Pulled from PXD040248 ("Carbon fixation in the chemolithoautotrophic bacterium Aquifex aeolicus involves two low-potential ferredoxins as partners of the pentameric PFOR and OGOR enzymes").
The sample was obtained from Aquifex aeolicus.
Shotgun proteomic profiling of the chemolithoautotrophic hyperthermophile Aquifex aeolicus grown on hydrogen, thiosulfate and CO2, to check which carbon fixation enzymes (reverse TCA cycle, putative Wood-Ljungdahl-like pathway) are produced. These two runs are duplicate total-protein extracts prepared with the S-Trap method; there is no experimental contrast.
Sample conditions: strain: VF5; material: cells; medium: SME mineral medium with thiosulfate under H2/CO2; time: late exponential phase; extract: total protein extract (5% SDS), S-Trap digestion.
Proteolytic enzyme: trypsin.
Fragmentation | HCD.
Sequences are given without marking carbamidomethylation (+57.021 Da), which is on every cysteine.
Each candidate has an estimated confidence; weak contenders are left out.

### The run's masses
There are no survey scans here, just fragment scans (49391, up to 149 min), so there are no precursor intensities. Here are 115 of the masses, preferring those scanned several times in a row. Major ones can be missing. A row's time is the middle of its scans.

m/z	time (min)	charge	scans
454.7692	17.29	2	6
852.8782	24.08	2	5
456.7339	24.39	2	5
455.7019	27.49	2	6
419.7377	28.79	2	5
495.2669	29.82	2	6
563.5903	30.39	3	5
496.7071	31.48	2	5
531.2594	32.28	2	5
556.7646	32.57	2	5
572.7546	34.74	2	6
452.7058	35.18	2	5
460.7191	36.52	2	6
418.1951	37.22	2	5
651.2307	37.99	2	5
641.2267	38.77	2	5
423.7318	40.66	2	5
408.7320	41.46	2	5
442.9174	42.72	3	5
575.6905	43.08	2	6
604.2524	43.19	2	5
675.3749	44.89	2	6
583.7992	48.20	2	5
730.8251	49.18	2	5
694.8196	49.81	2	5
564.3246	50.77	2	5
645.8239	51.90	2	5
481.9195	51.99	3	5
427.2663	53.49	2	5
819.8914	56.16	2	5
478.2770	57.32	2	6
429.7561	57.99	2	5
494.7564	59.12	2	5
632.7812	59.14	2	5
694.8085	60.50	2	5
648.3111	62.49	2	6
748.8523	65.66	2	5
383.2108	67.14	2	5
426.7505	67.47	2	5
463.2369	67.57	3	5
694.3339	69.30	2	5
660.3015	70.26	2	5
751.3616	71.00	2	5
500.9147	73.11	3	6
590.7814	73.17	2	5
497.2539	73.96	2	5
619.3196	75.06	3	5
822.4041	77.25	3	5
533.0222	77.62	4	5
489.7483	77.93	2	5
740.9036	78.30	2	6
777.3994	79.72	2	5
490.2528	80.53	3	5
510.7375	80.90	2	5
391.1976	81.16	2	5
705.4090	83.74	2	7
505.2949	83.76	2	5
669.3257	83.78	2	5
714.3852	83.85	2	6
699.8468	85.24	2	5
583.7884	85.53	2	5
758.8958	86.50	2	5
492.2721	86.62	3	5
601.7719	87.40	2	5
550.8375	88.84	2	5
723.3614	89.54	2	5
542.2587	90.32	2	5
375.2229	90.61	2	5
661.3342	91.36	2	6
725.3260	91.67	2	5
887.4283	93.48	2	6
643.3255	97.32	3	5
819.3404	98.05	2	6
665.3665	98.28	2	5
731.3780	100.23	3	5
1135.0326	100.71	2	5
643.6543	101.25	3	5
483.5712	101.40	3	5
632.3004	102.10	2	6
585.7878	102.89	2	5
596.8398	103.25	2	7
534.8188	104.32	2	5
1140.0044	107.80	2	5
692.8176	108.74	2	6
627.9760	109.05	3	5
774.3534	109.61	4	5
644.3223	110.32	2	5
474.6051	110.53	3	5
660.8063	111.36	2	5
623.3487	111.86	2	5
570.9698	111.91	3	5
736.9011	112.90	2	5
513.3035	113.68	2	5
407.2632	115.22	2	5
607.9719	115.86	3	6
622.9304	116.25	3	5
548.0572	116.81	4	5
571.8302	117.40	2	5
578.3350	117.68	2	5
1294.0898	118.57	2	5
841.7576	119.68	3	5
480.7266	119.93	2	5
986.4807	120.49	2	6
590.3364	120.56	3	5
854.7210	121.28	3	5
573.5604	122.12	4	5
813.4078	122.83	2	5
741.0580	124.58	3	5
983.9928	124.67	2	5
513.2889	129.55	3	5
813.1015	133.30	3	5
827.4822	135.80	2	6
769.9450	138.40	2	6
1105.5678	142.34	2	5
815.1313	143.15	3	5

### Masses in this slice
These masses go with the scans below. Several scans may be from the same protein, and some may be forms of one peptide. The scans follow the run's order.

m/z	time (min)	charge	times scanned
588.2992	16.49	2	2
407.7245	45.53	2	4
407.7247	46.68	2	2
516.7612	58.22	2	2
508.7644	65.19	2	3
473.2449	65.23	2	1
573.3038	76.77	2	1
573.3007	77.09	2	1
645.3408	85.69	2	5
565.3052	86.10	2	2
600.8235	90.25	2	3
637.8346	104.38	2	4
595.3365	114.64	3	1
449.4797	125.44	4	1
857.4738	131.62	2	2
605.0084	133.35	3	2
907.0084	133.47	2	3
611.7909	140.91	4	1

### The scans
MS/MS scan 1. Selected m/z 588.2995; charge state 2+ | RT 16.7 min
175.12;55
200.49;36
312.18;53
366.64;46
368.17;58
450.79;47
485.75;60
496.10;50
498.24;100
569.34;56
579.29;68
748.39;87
Possible peptides: {"EVAQHIGEHR": "likely, 75%"}
Ion assignments: {"y1": 175.12, "y2": 312.18, "y4": 498.24, "p-H2O++": 579.29, "y6": 748.39}

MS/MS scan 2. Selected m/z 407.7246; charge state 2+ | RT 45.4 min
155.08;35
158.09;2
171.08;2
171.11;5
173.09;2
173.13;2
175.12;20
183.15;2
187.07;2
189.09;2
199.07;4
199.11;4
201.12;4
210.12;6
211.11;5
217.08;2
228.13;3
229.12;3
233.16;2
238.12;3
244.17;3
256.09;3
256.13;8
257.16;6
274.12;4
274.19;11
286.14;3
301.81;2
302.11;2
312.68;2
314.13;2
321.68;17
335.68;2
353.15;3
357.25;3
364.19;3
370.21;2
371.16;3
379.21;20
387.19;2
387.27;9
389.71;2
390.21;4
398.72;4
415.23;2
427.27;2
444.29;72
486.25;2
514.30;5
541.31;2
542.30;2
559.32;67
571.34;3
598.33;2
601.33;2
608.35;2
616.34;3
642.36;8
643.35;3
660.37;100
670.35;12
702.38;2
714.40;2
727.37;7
Possible peptides: {"GPTDGLVR": "near certain, 99%"}
Ion assignments: {"b2": 155.08, "y1-NH3": 158.09, "int GL": 171.11, "y1": 175.12, "int TD-CO": 189.09, "int TD-H2O": 199.07, "int PT": 199.11, "int TD": 217.08, "a3": 228.13, "b3-H2O": 238.12, "b3": 256.13, "y2-NH3": 257.16, "y2": 274.19, "int DGL": 286.14, "int PTD": 314.13, "y6-H2O++": 321.68, "b4-H2O": 353.15, "y7-H2O++": 370.21, "b4": 371.16, "y7++": 379.21, "int TDGL": 387.19, "y3": 387.27, "p-H2O++": 398.72, "y4-NH3": 427.27, "y4": 444.29, "y5-H2O": 541.31, "y5-NH3": 542.30, "y5": 559.32, "y6-H2O": 642.36, "y6": 660.37}

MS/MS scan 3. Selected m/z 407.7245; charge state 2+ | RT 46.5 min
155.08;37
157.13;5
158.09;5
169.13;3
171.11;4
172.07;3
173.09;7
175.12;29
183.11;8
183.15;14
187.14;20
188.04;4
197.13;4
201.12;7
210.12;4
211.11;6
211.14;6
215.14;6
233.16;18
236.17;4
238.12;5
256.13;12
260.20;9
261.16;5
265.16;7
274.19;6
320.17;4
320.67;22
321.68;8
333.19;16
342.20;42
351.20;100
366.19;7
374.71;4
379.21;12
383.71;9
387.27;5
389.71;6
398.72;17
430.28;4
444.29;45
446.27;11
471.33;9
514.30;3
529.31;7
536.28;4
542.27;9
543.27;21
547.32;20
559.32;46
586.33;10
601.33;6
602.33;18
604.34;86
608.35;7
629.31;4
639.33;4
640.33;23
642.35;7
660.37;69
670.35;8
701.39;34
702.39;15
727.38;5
The same precursor as scan 2. Recurring here: scan 2's b3, y1, y2, y3, y4, y5, y6 and y7++.
Possible peptides: {"GPTDGLVR": "near certain, 99%"}
Ion assignments: {"b2": 155.08, "y1-NH3": 158.09, "y1": 175.12, "b3-H2O": 238.12, "b3": 256.13, "y2": 274.19, "y6-H2O++": 321.68, "y7++": 379.21, "y3": 387.27, "p-H2O++": 398.72, "y4": 444.29, "y5": 559.32, "b7": 640.33, "y6-H2O": 642.35, "y6": 660.37}

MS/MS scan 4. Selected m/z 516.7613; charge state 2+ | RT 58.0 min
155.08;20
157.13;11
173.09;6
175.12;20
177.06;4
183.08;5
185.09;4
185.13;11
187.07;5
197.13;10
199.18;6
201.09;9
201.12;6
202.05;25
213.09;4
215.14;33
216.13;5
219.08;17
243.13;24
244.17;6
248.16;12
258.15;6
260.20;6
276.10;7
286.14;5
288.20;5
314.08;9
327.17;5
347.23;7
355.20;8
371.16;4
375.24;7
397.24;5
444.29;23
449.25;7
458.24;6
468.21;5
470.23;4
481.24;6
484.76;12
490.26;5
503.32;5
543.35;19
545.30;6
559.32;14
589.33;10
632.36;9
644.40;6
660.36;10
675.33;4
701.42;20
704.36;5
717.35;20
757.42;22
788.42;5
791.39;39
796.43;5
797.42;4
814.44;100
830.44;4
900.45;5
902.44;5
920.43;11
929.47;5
Compared with scan 2, this peptide measures about 218.07 Da heavier. Shared peaks include scan 2's y1, y4 and y5.
Possible peptides: {"AM[Oxidation]GPTDGLVR": "near certain, 99%"}
Ion assignments: {"b2-CH4SO": 155.08, "y1": 175.12, "b2": 219.08, "b3": 276.10, "int DGL": 286.14, "int GPTD": 371.16, "y4": 444.29, "y9++": 481.24, "p-CH4SO++": 484.76, "y5": 559.32, "y7": 757.42, "y8-H2O": 796.43, "y8-NH3": 797.42, "y8": 814.44}

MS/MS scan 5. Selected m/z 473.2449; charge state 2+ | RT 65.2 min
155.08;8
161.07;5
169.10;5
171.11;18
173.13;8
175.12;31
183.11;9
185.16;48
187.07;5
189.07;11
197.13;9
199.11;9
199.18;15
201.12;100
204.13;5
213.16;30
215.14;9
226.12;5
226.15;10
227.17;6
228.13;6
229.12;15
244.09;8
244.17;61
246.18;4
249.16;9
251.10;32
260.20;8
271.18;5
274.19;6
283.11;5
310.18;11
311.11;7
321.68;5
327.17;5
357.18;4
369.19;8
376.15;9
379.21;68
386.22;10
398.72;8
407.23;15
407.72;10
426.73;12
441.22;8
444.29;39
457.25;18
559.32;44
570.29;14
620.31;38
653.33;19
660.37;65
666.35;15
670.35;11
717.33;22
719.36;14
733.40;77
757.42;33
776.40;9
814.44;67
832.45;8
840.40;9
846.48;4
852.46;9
Compared with scan 2, this peptide measures about 131.04 Da heavier. Recurring here: scan 2's y1, y2, y4, y5, y6 and y7++.
Possible peptides: {"MGPTDGLVR": "near certain, 99%"}
Ion assignments: {"a2": 161.07, "y1": 175.12, "b2": 189.07, "y2": 274.19, "y6-H2O++": 321.68, "y7++": 379.21, "y8-H2O++": 398.72, "y8++": 407.72, "y4": 444.29, "y5": 559.32, "y6": 660.37, "y7": 757.42, "y8": 814.44}

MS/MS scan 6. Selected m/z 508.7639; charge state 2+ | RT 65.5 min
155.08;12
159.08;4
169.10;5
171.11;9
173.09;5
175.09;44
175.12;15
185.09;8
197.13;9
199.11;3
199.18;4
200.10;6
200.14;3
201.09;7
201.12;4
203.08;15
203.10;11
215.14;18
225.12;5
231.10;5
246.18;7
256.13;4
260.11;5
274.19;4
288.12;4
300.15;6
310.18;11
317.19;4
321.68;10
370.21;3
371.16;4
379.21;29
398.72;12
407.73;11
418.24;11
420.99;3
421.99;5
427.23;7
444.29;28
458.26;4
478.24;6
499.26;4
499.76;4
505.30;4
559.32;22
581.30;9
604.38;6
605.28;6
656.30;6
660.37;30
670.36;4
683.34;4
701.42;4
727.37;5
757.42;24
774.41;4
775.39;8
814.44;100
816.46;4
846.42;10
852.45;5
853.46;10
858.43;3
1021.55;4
Against scan 4, the neutral mass is about 15.99 Da lighter. The peaks in common include that scan's y1, y4, y5, y7 and y8. Shifted by that mass: scan 4's b2 to 203.08, b3 to 260.11.
Possible peptides: {"AMGPTDGLVR": "near certain, 99%"}
Ion assignments: {"int GP": 155.08, "int GL": 171.11, "a2": 175.09, "y1": 175.12, "int PT": 199.11, "b2": 203.08, "int GPT": 256.13, "b3": 260.11, "y2": 274.19, "y6-H2O++": 321.68, "y7-H2O++": 370.21, "int GPTD": 371.16, "y7++": 379.21, "y8-H2O++": 398.72, "y8++": 407.73, "y4": 444.29, "p-H2O++": 499.76, "y5": 559.32, "y6": 660.37, "y7": 757.42, "y8": 814.44}

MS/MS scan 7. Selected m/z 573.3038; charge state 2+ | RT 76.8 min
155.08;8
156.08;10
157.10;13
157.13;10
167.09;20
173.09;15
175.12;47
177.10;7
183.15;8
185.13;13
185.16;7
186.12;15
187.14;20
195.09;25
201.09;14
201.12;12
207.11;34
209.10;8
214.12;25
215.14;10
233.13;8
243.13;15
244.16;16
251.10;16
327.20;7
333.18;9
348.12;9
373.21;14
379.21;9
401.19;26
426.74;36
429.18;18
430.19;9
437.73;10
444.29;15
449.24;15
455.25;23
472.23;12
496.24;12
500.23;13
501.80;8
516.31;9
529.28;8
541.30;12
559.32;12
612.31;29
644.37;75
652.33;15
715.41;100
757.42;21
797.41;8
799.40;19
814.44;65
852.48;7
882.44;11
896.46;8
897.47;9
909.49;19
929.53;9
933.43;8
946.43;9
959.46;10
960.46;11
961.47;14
Against scan 4, this peptide measures about 113.09 Da heavier. The peaks in common include that scan's y1, y4, y5, y7 and y8.
Possible peptides: {"IAM[Oxidation]GPTDGLVR": "near certain, 99%"}
Ion assignments: {"a2": 157.13, "y1": 175.12, "b2": 185.13, "y7++": 379.21, "y4": 444.29, "y9-H2O++": 472.23, "y5-H2O": 541.30, "y5": 559.32, "y7": 757.42, "y8-NH3": 797.41, "y8": 814.44, "y9-CH4SO": 897.47, "y9": 961.47}

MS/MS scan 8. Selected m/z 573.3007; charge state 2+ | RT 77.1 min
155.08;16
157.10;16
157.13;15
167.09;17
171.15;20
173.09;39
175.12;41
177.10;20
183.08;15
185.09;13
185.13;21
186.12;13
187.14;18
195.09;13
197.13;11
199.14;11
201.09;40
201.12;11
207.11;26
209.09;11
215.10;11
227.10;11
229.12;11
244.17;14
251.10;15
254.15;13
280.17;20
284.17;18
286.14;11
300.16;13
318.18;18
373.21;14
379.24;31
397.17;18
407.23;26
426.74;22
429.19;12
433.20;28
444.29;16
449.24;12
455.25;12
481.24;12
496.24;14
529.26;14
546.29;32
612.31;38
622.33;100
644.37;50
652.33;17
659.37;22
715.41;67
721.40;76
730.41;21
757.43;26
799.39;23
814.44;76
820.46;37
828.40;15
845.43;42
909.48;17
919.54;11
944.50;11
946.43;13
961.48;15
Same precursor as scan 7 and at about the same time. The peaks in common include scan 7's b2, y1, y4, y7, y8 and y9.
Possible peptides: {"IAM[Oxidation]GPTDGLVR": "near certain, 99%"}
Ion assignments: {"a2": 157.13, "y1": 175.12, "b2": 185.13, "y5++": 280.17, "y4": 444.29, "y9-CH4SO++": 449.24, "y9++": 481.24, "y7": 757.43, "y8": 814.44, "y9": 961.48}

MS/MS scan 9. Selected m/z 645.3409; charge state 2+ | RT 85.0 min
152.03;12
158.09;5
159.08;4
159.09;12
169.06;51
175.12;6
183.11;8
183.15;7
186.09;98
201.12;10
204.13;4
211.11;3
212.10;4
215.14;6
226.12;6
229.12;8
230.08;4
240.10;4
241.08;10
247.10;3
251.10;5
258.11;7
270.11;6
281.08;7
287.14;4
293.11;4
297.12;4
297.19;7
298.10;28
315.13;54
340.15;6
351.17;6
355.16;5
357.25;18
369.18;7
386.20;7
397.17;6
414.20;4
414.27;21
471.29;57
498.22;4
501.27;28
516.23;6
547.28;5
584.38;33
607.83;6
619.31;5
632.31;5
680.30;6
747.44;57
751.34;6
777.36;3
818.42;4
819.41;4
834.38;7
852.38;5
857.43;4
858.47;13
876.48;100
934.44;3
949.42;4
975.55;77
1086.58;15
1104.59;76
Possible peptides: {"GQEVEYLGGPIK": "near certain, 99%"}
Ion assignments: {"a2": 158.09, "b2-NH3": 169.06, "b2": 186.09, "int EV-CO": 201.12, "int EV-H2O": 211.11, "int GGP": 212.10, "int EV": 229.12, "int QE-H2O": 240.10, "int QE": 258.11, "a3": 287.14, "int EY": 293.11, "b3-H2O": 297.12, "b3-NH3": 298.10, "b3": 315.13, "y3": 357.25, "a4": 386.20, "b4-NH3": 397.17, "b4": 414.20, "y4": 414.27, "y5": 471.29, "y6": 584.38, "y11-H2O++": 607.83, "y7": 747.44, "y8-H2O": 858.47, "y8": 876.48, "y9": 975.55, "y10-H2O": 1086.58, "y10": 1104.59}

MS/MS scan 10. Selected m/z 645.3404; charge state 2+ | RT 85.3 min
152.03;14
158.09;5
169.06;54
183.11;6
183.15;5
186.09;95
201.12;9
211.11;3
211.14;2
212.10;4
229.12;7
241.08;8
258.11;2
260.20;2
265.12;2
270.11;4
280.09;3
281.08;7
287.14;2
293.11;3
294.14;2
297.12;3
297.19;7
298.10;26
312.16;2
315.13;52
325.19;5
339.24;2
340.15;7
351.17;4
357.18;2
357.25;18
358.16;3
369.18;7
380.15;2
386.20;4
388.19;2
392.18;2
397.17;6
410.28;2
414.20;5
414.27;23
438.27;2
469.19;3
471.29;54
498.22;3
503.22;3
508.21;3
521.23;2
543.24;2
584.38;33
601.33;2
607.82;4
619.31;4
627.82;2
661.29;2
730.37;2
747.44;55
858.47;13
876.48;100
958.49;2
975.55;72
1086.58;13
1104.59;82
Same precursor as scan 9 and at about the same time. Recurring here: that scan's y3, y4, y5, y6, y7, y8, y9 and y10.
Possible peptides: {"GQEVEYLGGPIK": "near certain, 99%"}
Ion assignments: {"a2": 158.09, "b2-NH3": 169.06, "int PI-CO": 183.15, "b2": 186.09, "int EV-CO": 201.12, "int EV-H2O": 211.11, "int PI": 211.14, "int GGP": 212.10, "int EV": 229.12, "int QE": 258.11, "y2": 260.20, "int EY-CO": 265.12, "a3": 287.14, "int EY": 293.11, "b3-H2O": 297.12, "b3-NH3": 298.10, "b3": 315.13, "int LGGP": 325.19, "y3-H2O": 339.24, "int EVE-H2O": 340.15, "int QEV": 357.18, "y3": 357.25, "int EVE": 358.16, "a4": 386.20, "int VEY": 392.18, "b4-NH3": 397.17, "b4": 414.20, "y4": 414.27, "y5": 471.29, "b5": 543.24, "y6": 584.38, "y11-H2O++": 607.82, "y7": 747.44, "y8-H2O": 858.47, "y8": 876.48, "y9": 975.55, "y10-H2O": 1086.58, "y10": 1104.59}

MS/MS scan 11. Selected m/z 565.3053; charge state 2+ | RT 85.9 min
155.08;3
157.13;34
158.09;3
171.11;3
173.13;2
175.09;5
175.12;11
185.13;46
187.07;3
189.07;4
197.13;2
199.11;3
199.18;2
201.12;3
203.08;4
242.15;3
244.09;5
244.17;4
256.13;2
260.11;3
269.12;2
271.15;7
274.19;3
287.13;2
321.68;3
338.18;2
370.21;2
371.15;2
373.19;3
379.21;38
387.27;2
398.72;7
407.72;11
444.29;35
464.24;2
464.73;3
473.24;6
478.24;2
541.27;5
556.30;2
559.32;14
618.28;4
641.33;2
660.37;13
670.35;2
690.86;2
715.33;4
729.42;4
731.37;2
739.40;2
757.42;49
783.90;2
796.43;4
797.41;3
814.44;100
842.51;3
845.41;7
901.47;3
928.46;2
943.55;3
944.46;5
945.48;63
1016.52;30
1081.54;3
Against scan 8, the neutral mass is about 15.99 Da lighter. The peaks in common include scan 8's b2, y1, y4, y7 and y8. Moved by the same mass, divided by the ion's charge: scan 8's y9 to 945.48, y9++ to 473.24.
Possible peptides: {"IAMGPTDGLVR": "near certain, 99%"}
Ion assignments: {"int GP": 155.08, "a2": 157.13, "y1-NH3": 158.09, "int GL": 171.11, "int AM-CO": 175.09, "y1": 175.12, "b2": 185.13, "int MG": 189.07, "int PT": 199.11, "int AM": 203.08, "int GPT": 256.13, "int AMG": 260.11, "y2": 274.19, "y6-H2O++": 321.68, "y7-H2O++": 370.21, "int GPTD": 371.15, "b4": 373.19, "y7++": 379.21, "y3": 387.27, "y8-H2O++": 398.72, "y8++": 407.72, "y4": 444.29, "y9-H2O++": 464.24, "y9-NH3++": 464.73, "y9++": 473.24, "p-H2O++": 556.30, "y5": 559.32, "y6": 660.37, "y7-H2O": 739.40, "y7": 757.42, "y8-H2O": 796.43, "y8-NH3": 797.41, "y8": 814.44, "y9-NH3": 928.46, "y9": 945.48, "y10": 1016.52}

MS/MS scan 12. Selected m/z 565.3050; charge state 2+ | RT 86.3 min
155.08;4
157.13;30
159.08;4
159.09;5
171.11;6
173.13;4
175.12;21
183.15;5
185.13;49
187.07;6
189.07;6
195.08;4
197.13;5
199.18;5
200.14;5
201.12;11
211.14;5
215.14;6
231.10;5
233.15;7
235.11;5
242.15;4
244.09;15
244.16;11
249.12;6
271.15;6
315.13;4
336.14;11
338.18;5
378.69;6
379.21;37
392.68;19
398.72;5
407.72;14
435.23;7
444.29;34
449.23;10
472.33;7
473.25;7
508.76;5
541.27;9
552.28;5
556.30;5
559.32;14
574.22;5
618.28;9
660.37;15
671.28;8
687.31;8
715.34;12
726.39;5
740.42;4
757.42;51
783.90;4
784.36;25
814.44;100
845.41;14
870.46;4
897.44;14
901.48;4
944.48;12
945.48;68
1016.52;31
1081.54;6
Same precursor as scan 11 and at about the same time. Recurring here: that scan's y6, y7, y7++, y8, y8++, y9, y9++ and y10.
Possible peptides: {"IAMGPTDGLVR": "near certain, 99%"}
Ion assignments: {"int GP": 155.08, "a2": 157.13, "int GL": 171.11, "y1": 175.12, "b2": 185.13, "int MG": 189.07, "y7++": 379.21, "y8-H2O++": 398.72, "y8++": 407.72, "y4": 444.29, "y9++": 473.25, "p-H2O++": 556.30, "y5": 559.32, "y6": 660.37, "y7": 757.42, "y8": 814.44, "y9": 945.48, "y10": 1016.52}

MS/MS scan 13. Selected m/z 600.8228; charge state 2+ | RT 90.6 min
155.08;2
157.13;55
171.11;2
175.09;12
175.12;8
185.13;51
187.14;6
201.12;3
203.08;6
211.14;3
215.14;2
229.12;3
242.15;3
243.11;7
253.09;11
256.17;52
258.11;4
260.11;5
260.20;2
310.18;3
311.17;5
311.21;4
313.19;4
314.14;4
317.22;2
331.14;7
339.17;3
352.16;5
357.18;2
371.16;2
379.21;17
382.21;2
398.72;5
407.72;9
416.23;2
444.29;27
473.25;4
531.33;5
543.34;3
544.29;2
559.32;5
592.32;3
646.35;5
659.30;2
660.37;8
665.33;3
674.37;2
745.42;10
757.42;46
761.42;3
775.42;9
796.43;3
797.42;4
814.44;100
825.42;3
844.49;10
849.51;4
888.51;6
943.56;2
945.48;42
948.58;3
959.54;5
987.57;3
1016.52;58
Against scan 11, this peptide measures about 71.04 Da heavier. Shared peaks include that scan's y6, y7, y7++, y8, y8++, y9, y9++ and y10. Moved by the same mass: scan 11's b2 to 256.17 (b3 here).
Possible peptides: {"AIAMGPTDGLVR": "near certain, 99%"}
Ion assignments: {"int GP": 155.08, "a2": 157.13, "int GL": 171.11, "int AM-CO": 175.09, "y1": 175.12, "b2": 185.13, "int AM": 203.08, "b3": 256.17, "int AMG": 260.11, "int GPTD": 371.16, "y7++": 379.21, "y8-H2O++": 398.72, "y8++": 407.72, "y4": 444.29, "y9++": 473.25, "y5": 559.32, "y6": 660.37, "y7": 757.42, "y8-H2O": 796.43, "y8-NH3": 797.42, "y8": 814.44, "y9": 945.48, "y10": 1016.52}
Probably co-isolated: DHVVVDIIYK (2+, m/z 600.83): b2 253.09, y2 310.18, b3 352.16, b6 665.33, y7 849.51, y8 948.58

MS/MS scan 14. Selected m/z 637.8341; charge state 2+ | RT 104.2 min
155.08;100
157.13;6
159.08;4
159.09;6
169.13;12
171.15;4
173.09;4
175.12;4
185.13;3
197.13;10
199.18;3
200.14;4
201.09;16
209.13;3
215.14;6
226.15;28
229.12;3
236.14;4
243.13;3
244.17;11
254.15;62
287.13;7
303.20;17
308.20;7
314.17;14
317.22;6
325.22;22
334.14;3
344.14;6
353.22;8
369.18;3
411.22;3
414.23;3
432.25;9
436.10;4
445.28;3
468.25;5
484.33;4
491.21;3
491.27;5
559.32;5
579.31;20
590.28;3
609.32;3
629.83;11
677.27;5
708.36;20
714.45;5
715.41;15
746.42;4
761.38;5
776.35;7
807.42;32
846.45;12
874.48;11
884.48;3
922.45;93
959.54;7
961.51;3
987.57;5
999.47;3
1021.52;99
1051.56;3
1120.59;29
Possible peptides: {"GPVVDVEFEGVK": "near certain, 99%"}
Ion assignments: {"b2": 155.08, "int PV-CO": 169.13, "int PV": 197.13, "a3": 226.15, "int VE": 229.12, "b3-H2O": 236.14, "b3": 254.15, "y3": 303.20, "int VVD": 314.17, "a4": 325.22, "int FEG": 334.14, "int DVE": 344.14, "b4": 353.22, "int PVVD": 411.22, "y4-H2O": 414.23, "y4": 432.25, "b5": 468.25, "int DVEF": 491.21, "y5": 579.31, "y11++": 609.32, "y6": 708.36, "y7": 807.42, "y8": 922.45, "y9": 1021.52, "y10": 1120.59}

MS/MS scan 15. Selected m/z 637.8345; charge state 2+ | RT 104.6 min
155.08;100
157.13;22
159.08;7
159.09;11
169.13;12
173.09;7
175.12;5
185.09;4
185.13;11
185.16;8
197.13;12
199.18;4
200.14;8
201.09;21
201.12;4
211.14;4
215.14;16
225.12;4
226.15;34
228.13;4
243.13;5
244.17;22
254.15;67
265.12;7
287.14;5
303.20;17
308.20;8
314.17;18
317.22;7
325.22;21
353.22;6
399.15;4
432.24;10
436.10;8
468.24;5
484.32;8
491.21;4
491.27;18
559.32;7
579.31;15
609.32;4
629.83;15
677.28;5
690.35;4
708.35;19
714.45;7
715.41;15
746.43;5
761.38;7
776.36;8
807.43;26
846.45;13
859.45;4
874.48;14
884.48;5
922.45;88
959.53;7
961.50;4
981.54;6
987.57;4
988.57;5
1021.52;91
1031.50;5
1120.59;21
Same precursor as scan 14 and at about the same time. The peaks in common include scan 14's y4, y5, y6, y7, y8, y9, y10 and y11++.
Possible peptides: {"GPVVDVEFEGVK": "near certain, 99%"}
Ion assignments: {"b2": 155.08, "int PV-CO": 169.13, "int PV": 197.13, "a3": 226.15, "b3": 254.15, "y3": 303.20, "int VVD": 314.17, "a4": 325.22, "b4": 353.22, "y4": 432.24, "b5": 468.24, "int DVEF": 491.21, "y5": 579.31, "y11++": 609.32, "y6-H2O": 690.35, "y6": 708.35, "y7": 807.43, "y8": 922.45, "y9": 1021.52, "y10": 1120.59}

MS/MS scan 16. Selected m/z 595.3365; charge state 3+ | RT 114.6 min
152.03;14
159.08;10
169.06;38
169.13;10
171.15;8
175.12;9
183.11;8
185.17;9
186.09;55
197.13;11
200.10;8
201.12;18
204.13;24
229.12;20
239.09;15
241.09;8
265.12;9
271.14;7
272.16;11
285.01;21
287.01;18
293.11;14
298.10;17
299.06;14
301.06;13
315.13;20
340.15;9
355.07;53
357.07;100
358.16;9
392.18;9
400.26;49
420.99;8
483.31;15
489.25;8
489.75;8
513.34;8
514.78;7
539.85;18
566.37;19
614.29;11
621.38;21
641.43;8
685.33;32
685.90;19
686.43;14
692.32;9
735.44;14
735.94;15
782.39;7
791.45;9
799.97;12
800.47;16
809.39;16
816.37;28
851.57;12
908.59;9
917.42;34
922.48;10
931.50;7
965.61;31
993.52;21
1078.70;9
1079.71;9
Relative to scan 9, the neutral mass is about 494.32 Da heavier. Recurring here: scan 9's b2 and b3. Moved by the same mass: that scan's y3 to 851.57 (y8 here), y4 to 908.59 (y9 here), y5 to 965.61 (y10 here), y6 to 1078.70 (y11 here).
Possible peptides: {"GQEVEYLGGPIKIPVGK": "near certain, 99%"}
Ion assignments: {"b2-NH3": 169.06, "b2": 186.09, "y2": 204.13, "b3-NH3": 298.10, "b3": 315.13, "int EVE-H2O": 340.15, "int EVE": 358.16, "int VEY": 392.18, "y4": 400.26, "y10++": 483.31, "y5": 513.34, "y11++": 539.85, "y12++": 621.38, "y6": 641.43, "y13++": 685.90, "y14++": 735.44, "y14++ isotope": 735.94, "y15-NH3++": 791.45, "y15++": 799.97, "y15++ isotope": 800.47, "y8": 851.57, "y9": 908.59, "y10": 965.61, "y11": 1078.70, "y11 isotope": 1079.71}

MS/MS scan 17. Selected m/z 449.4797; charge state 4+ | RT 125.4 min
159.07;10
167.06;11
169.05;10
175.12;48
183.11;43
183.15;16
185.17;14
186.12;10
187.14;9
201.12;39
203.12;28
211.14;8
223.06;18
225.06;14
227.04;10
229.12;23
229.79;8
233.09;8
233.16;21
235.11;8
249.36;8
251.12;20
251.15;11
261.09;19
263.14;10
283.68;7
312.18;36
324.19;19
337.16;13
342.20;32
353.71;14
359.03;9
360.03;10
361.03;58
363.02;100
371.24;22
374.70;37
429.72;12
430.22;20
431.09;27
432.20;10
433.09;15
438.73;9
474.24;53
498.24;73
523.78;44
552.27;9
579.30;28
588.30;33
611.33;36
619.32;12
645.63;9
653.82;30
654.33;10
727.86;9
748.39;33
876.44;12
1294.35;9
Possible peptides: {"EVLFMEVAQHIGEHR": "near certain, 99%"}
Ion assignments: {"y1": 175.12, "a2": 201.12, "b2": 229.12, "int ME-CO": 233.09, "int HI": 251.15, "int ME": 261.09, "y2": 312.18, "b3-H2O": 324.19, "int AQH": 337.16, "b3": 342.20, "y6++": 374.70, "y7-H2O++": 429.72, "y7-NH3++": 430.22, "y7++": 438.73, "y8++": 474.24, "y4": 498.24, "y9++": 523.78, "y10-H2O++": 579.30, "y10++": 588.30, "y5": 611.33, "y11++": 653.82, "y6": 748.39, "y7": 876.44}

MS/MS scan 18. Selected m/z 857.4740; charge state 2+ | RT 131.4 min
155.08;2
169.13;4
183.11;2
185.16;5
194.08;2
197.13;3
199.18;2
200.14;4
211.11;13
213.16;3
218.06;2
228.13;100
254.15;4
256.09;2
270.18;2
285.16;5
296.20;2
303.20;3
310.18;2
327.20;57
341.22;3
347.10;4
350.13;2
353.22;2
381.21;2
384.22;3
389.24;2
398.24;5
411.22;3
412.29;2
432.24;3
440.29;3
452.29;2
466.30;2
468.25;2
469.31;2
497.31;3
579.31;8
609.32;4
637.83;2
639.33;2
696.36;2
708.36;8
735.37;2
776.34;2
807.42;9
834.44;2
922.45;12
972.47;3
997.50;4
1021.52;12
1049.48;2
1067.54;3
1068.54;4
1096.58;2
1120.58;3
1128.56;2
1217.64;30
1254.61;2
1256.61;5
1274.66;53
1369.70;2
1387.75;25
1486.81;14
Compared with scan 15, this peptide measures about 439.28 Da heavier. The peaks in common include scan 15's y4, y5, y6, y7, y8, y9, y10 and y11++.
Possible peptides: {"VQVIGPVVDVEFEGVK": "near certain, 99%"}
Ion assignments: {"int GP": 155.08, "int PV-CO": 169.13, "int VI-CO": 185.16, "int PV": 197.13, "a2": 200.14, "b2-NH3": 211.11, "int VI": 213.16, "b2": 228.13, "int GPV": 254.15, "int VIG": 270.18, "int PVV": 296.20, "y3": 303.20, "b3-NH3": 310.18, "b3": 327.20, "int QVI": 341.22, "int GPVV": 353.22, "int QVIG": 398.24, "int PVVD": 411.22, "a4": 412.29, "y4": 432.24, "b4": 440.29, "a5": 469.31, "b5": 497.31, "y5": 579.31, "y11++": 609.32, "y12++": 637.83, "int PVVDVE": 639.33, "y6": 708.36, "y7": 807.42, "y8": 922.45, "y9": 1021.52, "y10": 1120.58, "y11": 1217.64, "y12": 1274.66, "y13": 1387.75, "y14": 1486.81}

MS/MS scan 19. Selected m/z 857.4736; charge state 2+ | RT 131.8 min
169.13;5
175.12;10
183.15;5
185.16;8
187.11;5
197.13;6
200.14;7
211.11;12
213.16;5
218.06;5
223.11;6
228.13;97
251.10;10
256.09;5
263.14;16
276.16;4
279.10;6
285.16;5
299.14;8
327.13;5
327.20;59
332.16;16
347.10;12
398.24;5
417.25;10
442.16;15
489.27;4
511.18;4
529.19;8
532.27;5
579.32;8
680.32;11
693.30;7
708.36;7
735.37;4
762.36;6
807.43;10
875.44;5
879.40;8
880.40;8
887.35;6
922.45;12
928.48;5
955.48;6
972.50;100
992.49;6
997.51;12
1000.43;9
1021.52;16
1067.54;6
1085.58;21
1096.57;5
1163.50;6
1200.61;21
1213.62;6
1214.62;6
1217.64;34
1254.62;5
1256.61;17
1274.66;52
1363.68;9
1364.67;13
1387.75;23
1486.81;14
The same precursor as scan 18 and at about the same time. Recurring here: scan 18's y6, y7, y8, y9, y11, y12, y13 and y14.
Possible peptides: {"VQVIGPVVDVEFEGVK": "near certain, 99%"}
Ion assignments: {"int PV-CO": 169.13, "int VI-CO": 185.16, "int PV": 197.13, "a2": 200.14, "b2-NH3": 211.11, "int VI": 213.16, "b2": 228.13, "b3": 327.20, "int QVIG": 398.24, "y5": 579.32, "y6": 708.36, "y7": 807.43, "y8": 922.45, "y9": 1021.52, "y11-NH3": 1200.61, "y11": 1217.64, "y12": 1274.66, "y13": 1387.75, "y14": 1486.81}

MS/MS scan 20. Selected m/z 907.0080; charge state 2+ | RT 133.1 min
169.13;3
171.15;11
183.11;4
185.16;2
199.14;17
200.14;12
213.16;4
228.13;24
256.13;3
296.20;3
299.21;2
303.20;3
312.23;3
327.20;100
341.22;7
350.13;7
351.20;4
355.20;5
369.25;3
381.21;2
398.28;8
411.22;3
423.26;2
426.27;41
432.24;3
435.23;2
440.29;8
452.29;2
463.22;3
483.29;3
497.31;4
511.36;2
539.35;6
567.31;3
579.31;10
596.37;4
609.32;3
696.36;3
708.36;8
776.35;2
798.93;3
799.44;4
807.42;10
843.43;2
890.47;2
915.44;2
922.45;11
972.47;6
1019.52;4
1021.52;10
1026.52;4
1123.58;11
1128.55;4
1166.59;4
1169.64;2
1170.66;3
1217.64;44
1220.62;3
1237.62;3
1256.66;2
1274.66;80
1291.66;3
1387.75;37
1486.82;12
Compared with scan 18, this peptide measures about 99.07 Da heavier. Shared peaks include that scan's y7, y8, y9, y11, y11++, y12, y13 and y14. Shifted by that mass: that scan's b2 to 327.20 (b3 here), b3 to 426.27 (b4 here), b4 to 539.35 (b5 here), b5 to 596.37 (b6 here).
Possible peptides: {"VVQVIGPVVDVEFEGVK": "near certain, 99%"}
Ion assignments: {"a2": 171.15, "int VI-CO": 185.16, "b2": 199.14, "int VQ-CO": 200.14, "int VI": 213.16, "int VQ": 228.13, "int PVV": 296.20, "a3": 299.21, "y3": 303.20, "b3": 327.20, "int QVI": 341.22, "int PVVD": 411.22, "b4": 426.27, "y4": 432.24, "int VQVI": 440.29, "a5": 511.36, "b5": 539.35, "y5": 579.31, "b6": 596.37, "y11++": 609.32, "y6": 708.36, "y15-H2O++": 798.93, "y15-H2O++ isotope": 799.44, "y7": 807.42, "y8": 922.45, "y9": 1021.52, "y11": 1217.64, "y12-H2O": 1256.66, "y12": 1274.66, "y13": 1387.75, "y14": 1486.82}

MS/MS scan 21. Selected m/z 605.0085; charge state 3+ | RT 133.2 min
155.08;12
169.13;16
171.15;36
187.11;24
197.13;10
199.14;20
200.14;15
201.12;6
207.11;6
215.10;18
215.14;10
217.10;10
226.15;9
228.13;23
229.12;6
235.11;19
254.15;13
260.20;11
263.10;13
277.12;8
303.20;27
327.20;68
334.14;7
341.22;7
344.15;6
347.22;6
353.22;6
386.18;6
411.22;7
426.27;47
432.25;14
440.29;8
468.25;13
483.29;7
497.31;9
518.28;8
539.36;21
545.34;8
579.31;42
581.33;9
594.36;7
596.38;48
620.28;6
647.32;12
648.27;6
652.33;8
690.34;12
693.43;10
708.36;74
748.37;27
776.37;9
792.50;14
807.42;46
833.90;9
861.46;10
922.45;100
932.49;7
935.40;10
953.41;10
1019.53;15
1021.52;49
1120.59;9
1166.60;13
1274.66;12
The same neutral mass as scan 20, in a different charge state and at about the same time. Shared peaks include that scan's y3, y4, y5, y6, y7, y8, y9 and y12.
Possible peptides: {"VVQVIGPVVDVEFEGVK": "near certain, 99%"}
Ion assignments: {"int GP": 155.08, "int PV-CO": 169.13, "a2": 171.15, "int VD-CO": 187.11, "int PV": 197.13, "b2": 199.14, "int VQ-CO": 200.14, "int VE-CO": 201.12, "int VD": 215.10, "int VQ": 228.13, "int VE": 229.12, "int GPV": 254.15, "int EF": 277.12, "y3": 303.20, "b3": 327.20, "int FEG": 334.14, "int QVI": 341.22, "int DVE": 344.15, "int GPVV": 353.22, "int PVVD": 411.22, "b4": 426.27, "y4": 432.25, "int VQVI": 440.29, "b5": 539.36, "y5": 579.31, "b6": 596.38, "y6-H2O": 690.34, "b7": 693.43, "y6": 708.36, "b8": 792.50, "y7": 807.42, "y8": 922.45, "y9": 1021.52, "y10": 1120.59, "y12": 1274.66}
Probably co-isolated: FDFTHFSALTEEELK (3+, m/z 605.29): y2 260.20, b2 263.10, y4 518.28, y5 647.32, y6 748.37, y7 861.46, y8 932.49, b8 953.41, y9 1019.53, y10 1166.60

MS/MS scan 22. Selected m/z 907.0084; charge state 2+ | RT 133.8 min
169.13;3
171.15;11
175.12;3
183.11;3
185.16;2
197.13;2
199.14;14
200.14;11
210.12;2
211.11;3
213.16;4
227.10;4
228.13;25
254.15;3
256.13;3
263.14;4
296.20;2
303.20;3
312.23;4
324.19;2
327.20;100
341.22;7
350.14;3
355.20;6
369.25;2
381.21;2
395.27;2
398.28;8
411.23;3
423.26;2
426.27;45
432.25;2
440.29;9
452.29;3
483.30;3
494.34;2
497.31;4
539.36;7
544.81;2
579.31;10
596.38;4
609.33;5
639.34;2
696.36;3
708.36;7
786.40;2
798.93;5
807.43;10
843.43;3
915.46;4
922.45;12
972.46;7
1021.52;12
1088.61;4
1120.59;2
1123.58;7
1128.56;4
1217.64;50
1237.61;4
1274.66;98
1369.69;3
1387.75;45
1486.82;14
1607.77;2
Same precursor as scan 20. The peaks in common include that scan's y7, y8, y9, y11, y11++, y12, y13 and y14.
Possible peptides: {"VVQVIGPVVDVEFEGVK": "near certain, 99%"}
Ion assignments: {"int PV-CO": 169.13, "a2": 171.15, "int VI-CO": 185.16, "int PV": 197.13, "b2": 199.14, "int VQ-CO": 200.14, "int VI": 213.16, "int VQ": 228.13, "int GPV": 254.15, "int PVV": 296.20, "y3": 303.20, "b3": 327.20, "int QVI": 341.22, "a4": 398.28, "int PVVD": 411.23, "b4": 426.27, "y4": 432.25, "int VQVI": 440.29, "b5": 539.36, "y5": 579.31, "b6": 596.38, "y11++": 609.33, "y6": 708.36, "y15-H2O++": 798.93, "y7": 807.43, "y8": 922.45, "y9": 1021.52, "y10": 1120.59, "y11": 1217.64, "y12": 1274.66, "y13": 1387.75, "y14": 1486.82}

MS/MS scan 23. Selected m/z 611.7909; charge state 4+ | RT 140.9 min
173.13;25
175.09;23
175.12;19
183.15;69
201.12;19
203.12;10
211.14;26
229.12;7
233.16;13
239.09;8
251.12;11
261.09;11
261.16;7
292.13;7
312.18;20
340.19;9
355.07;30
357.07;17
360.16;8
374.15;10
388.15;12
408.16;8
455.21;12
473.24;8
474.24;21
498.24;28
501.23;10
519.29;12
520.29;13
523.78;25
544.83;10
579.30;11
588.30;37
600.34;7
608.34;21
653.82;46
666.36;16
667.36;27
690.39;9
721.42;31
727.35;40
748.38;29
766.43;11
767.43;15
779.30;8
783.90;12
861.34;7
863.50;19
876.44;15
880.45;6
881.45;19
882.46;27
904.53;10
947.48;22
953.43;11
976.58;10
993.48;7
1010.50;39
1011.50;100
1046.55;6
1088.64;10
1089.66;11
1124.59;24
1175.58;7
Relative to scan 17, the neutral mass is about 649.24 Da heavier. Shared peaks include that scan's y2, y4, y6, y7, y8++, y9++, y10++ and y11++.
Possible peptides: {"GNW[Oxidation]FEEVLFMEVAQHIGEHR": "near certain, 99%"}
Ion assignments: {"y1": 175.12, "y2": 312.18, "int MEV": 360.16, "b3": 374.15, "int FME": 408.16, "y8++": 474.24, "y4": 498.24, "y9++": 523.78, "y10-H2O++": 579.30, "y10++": 588.30, "y11++": 653.82, "y12++": 727.35, "y6": 748.38, "b6": 779.30, "y13++": 783.90, "b7-NH3": 861.34, "y7": 876.44, "y8": 947.48, "y9": 1046.55}

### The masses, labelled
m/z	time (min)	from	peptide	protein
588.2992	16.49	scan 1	EVAQHIGEHR (uncertain)	atpD, if the peptide is right
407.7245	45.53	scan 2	GPTDGLVR	atpD
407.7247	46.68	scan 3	GPTDGLVR	atpD
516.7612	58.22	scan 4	AM[Oxidation]GPTDGLVR	atpD
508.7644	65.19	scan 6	AMGPTDGLVR	atpD
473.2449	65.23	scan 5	MGPTDGLVR	atpD
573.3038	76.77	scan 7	IAM[Oxidation]GPTDGLVR	atpD
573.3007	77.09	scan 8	IAM[Oxidation]GPTDGLVR	atpD
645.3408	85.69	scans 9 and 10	GQEVEYLGGPIK	atpD
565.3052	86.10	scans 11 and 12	IAMGPTDGLVR	atpD
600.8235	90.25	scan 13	AIAMGPTDGLVR	atpD
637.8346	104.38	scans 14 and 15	GPVVDVEFEGVK	atpD
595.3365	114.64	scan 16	GQEVEYLGGPIKIPVGK	atpD
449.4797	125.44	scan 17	EVLFMEVAQHIGEHR	atpD
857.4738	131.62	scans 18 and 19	VQVIGPVVDVEFEGVK	atpD
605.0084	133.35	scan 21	VVQVIGPVVDVEFEGVK	atpD
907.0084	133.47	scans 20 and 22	VVQVIGPVVDVEFEGVK	atpD
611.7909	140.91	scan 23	GNW[Oxidation]FEEVLFMEVAQHIGEHR	atpD

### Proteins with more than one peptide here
- Scans 2, 3, 4, 5, 6, 7, 8, 9, 10, 11, 12, 13, 14, 15, 16, 17, 18, 19, 20, 21, 22 and 23: 12 peptides of ATP synthase subunit beta (atpD, O67828). These scans cover residues 9-25, 45-64 and 67-95 of its 478 residues. Scan 1 may belong here too.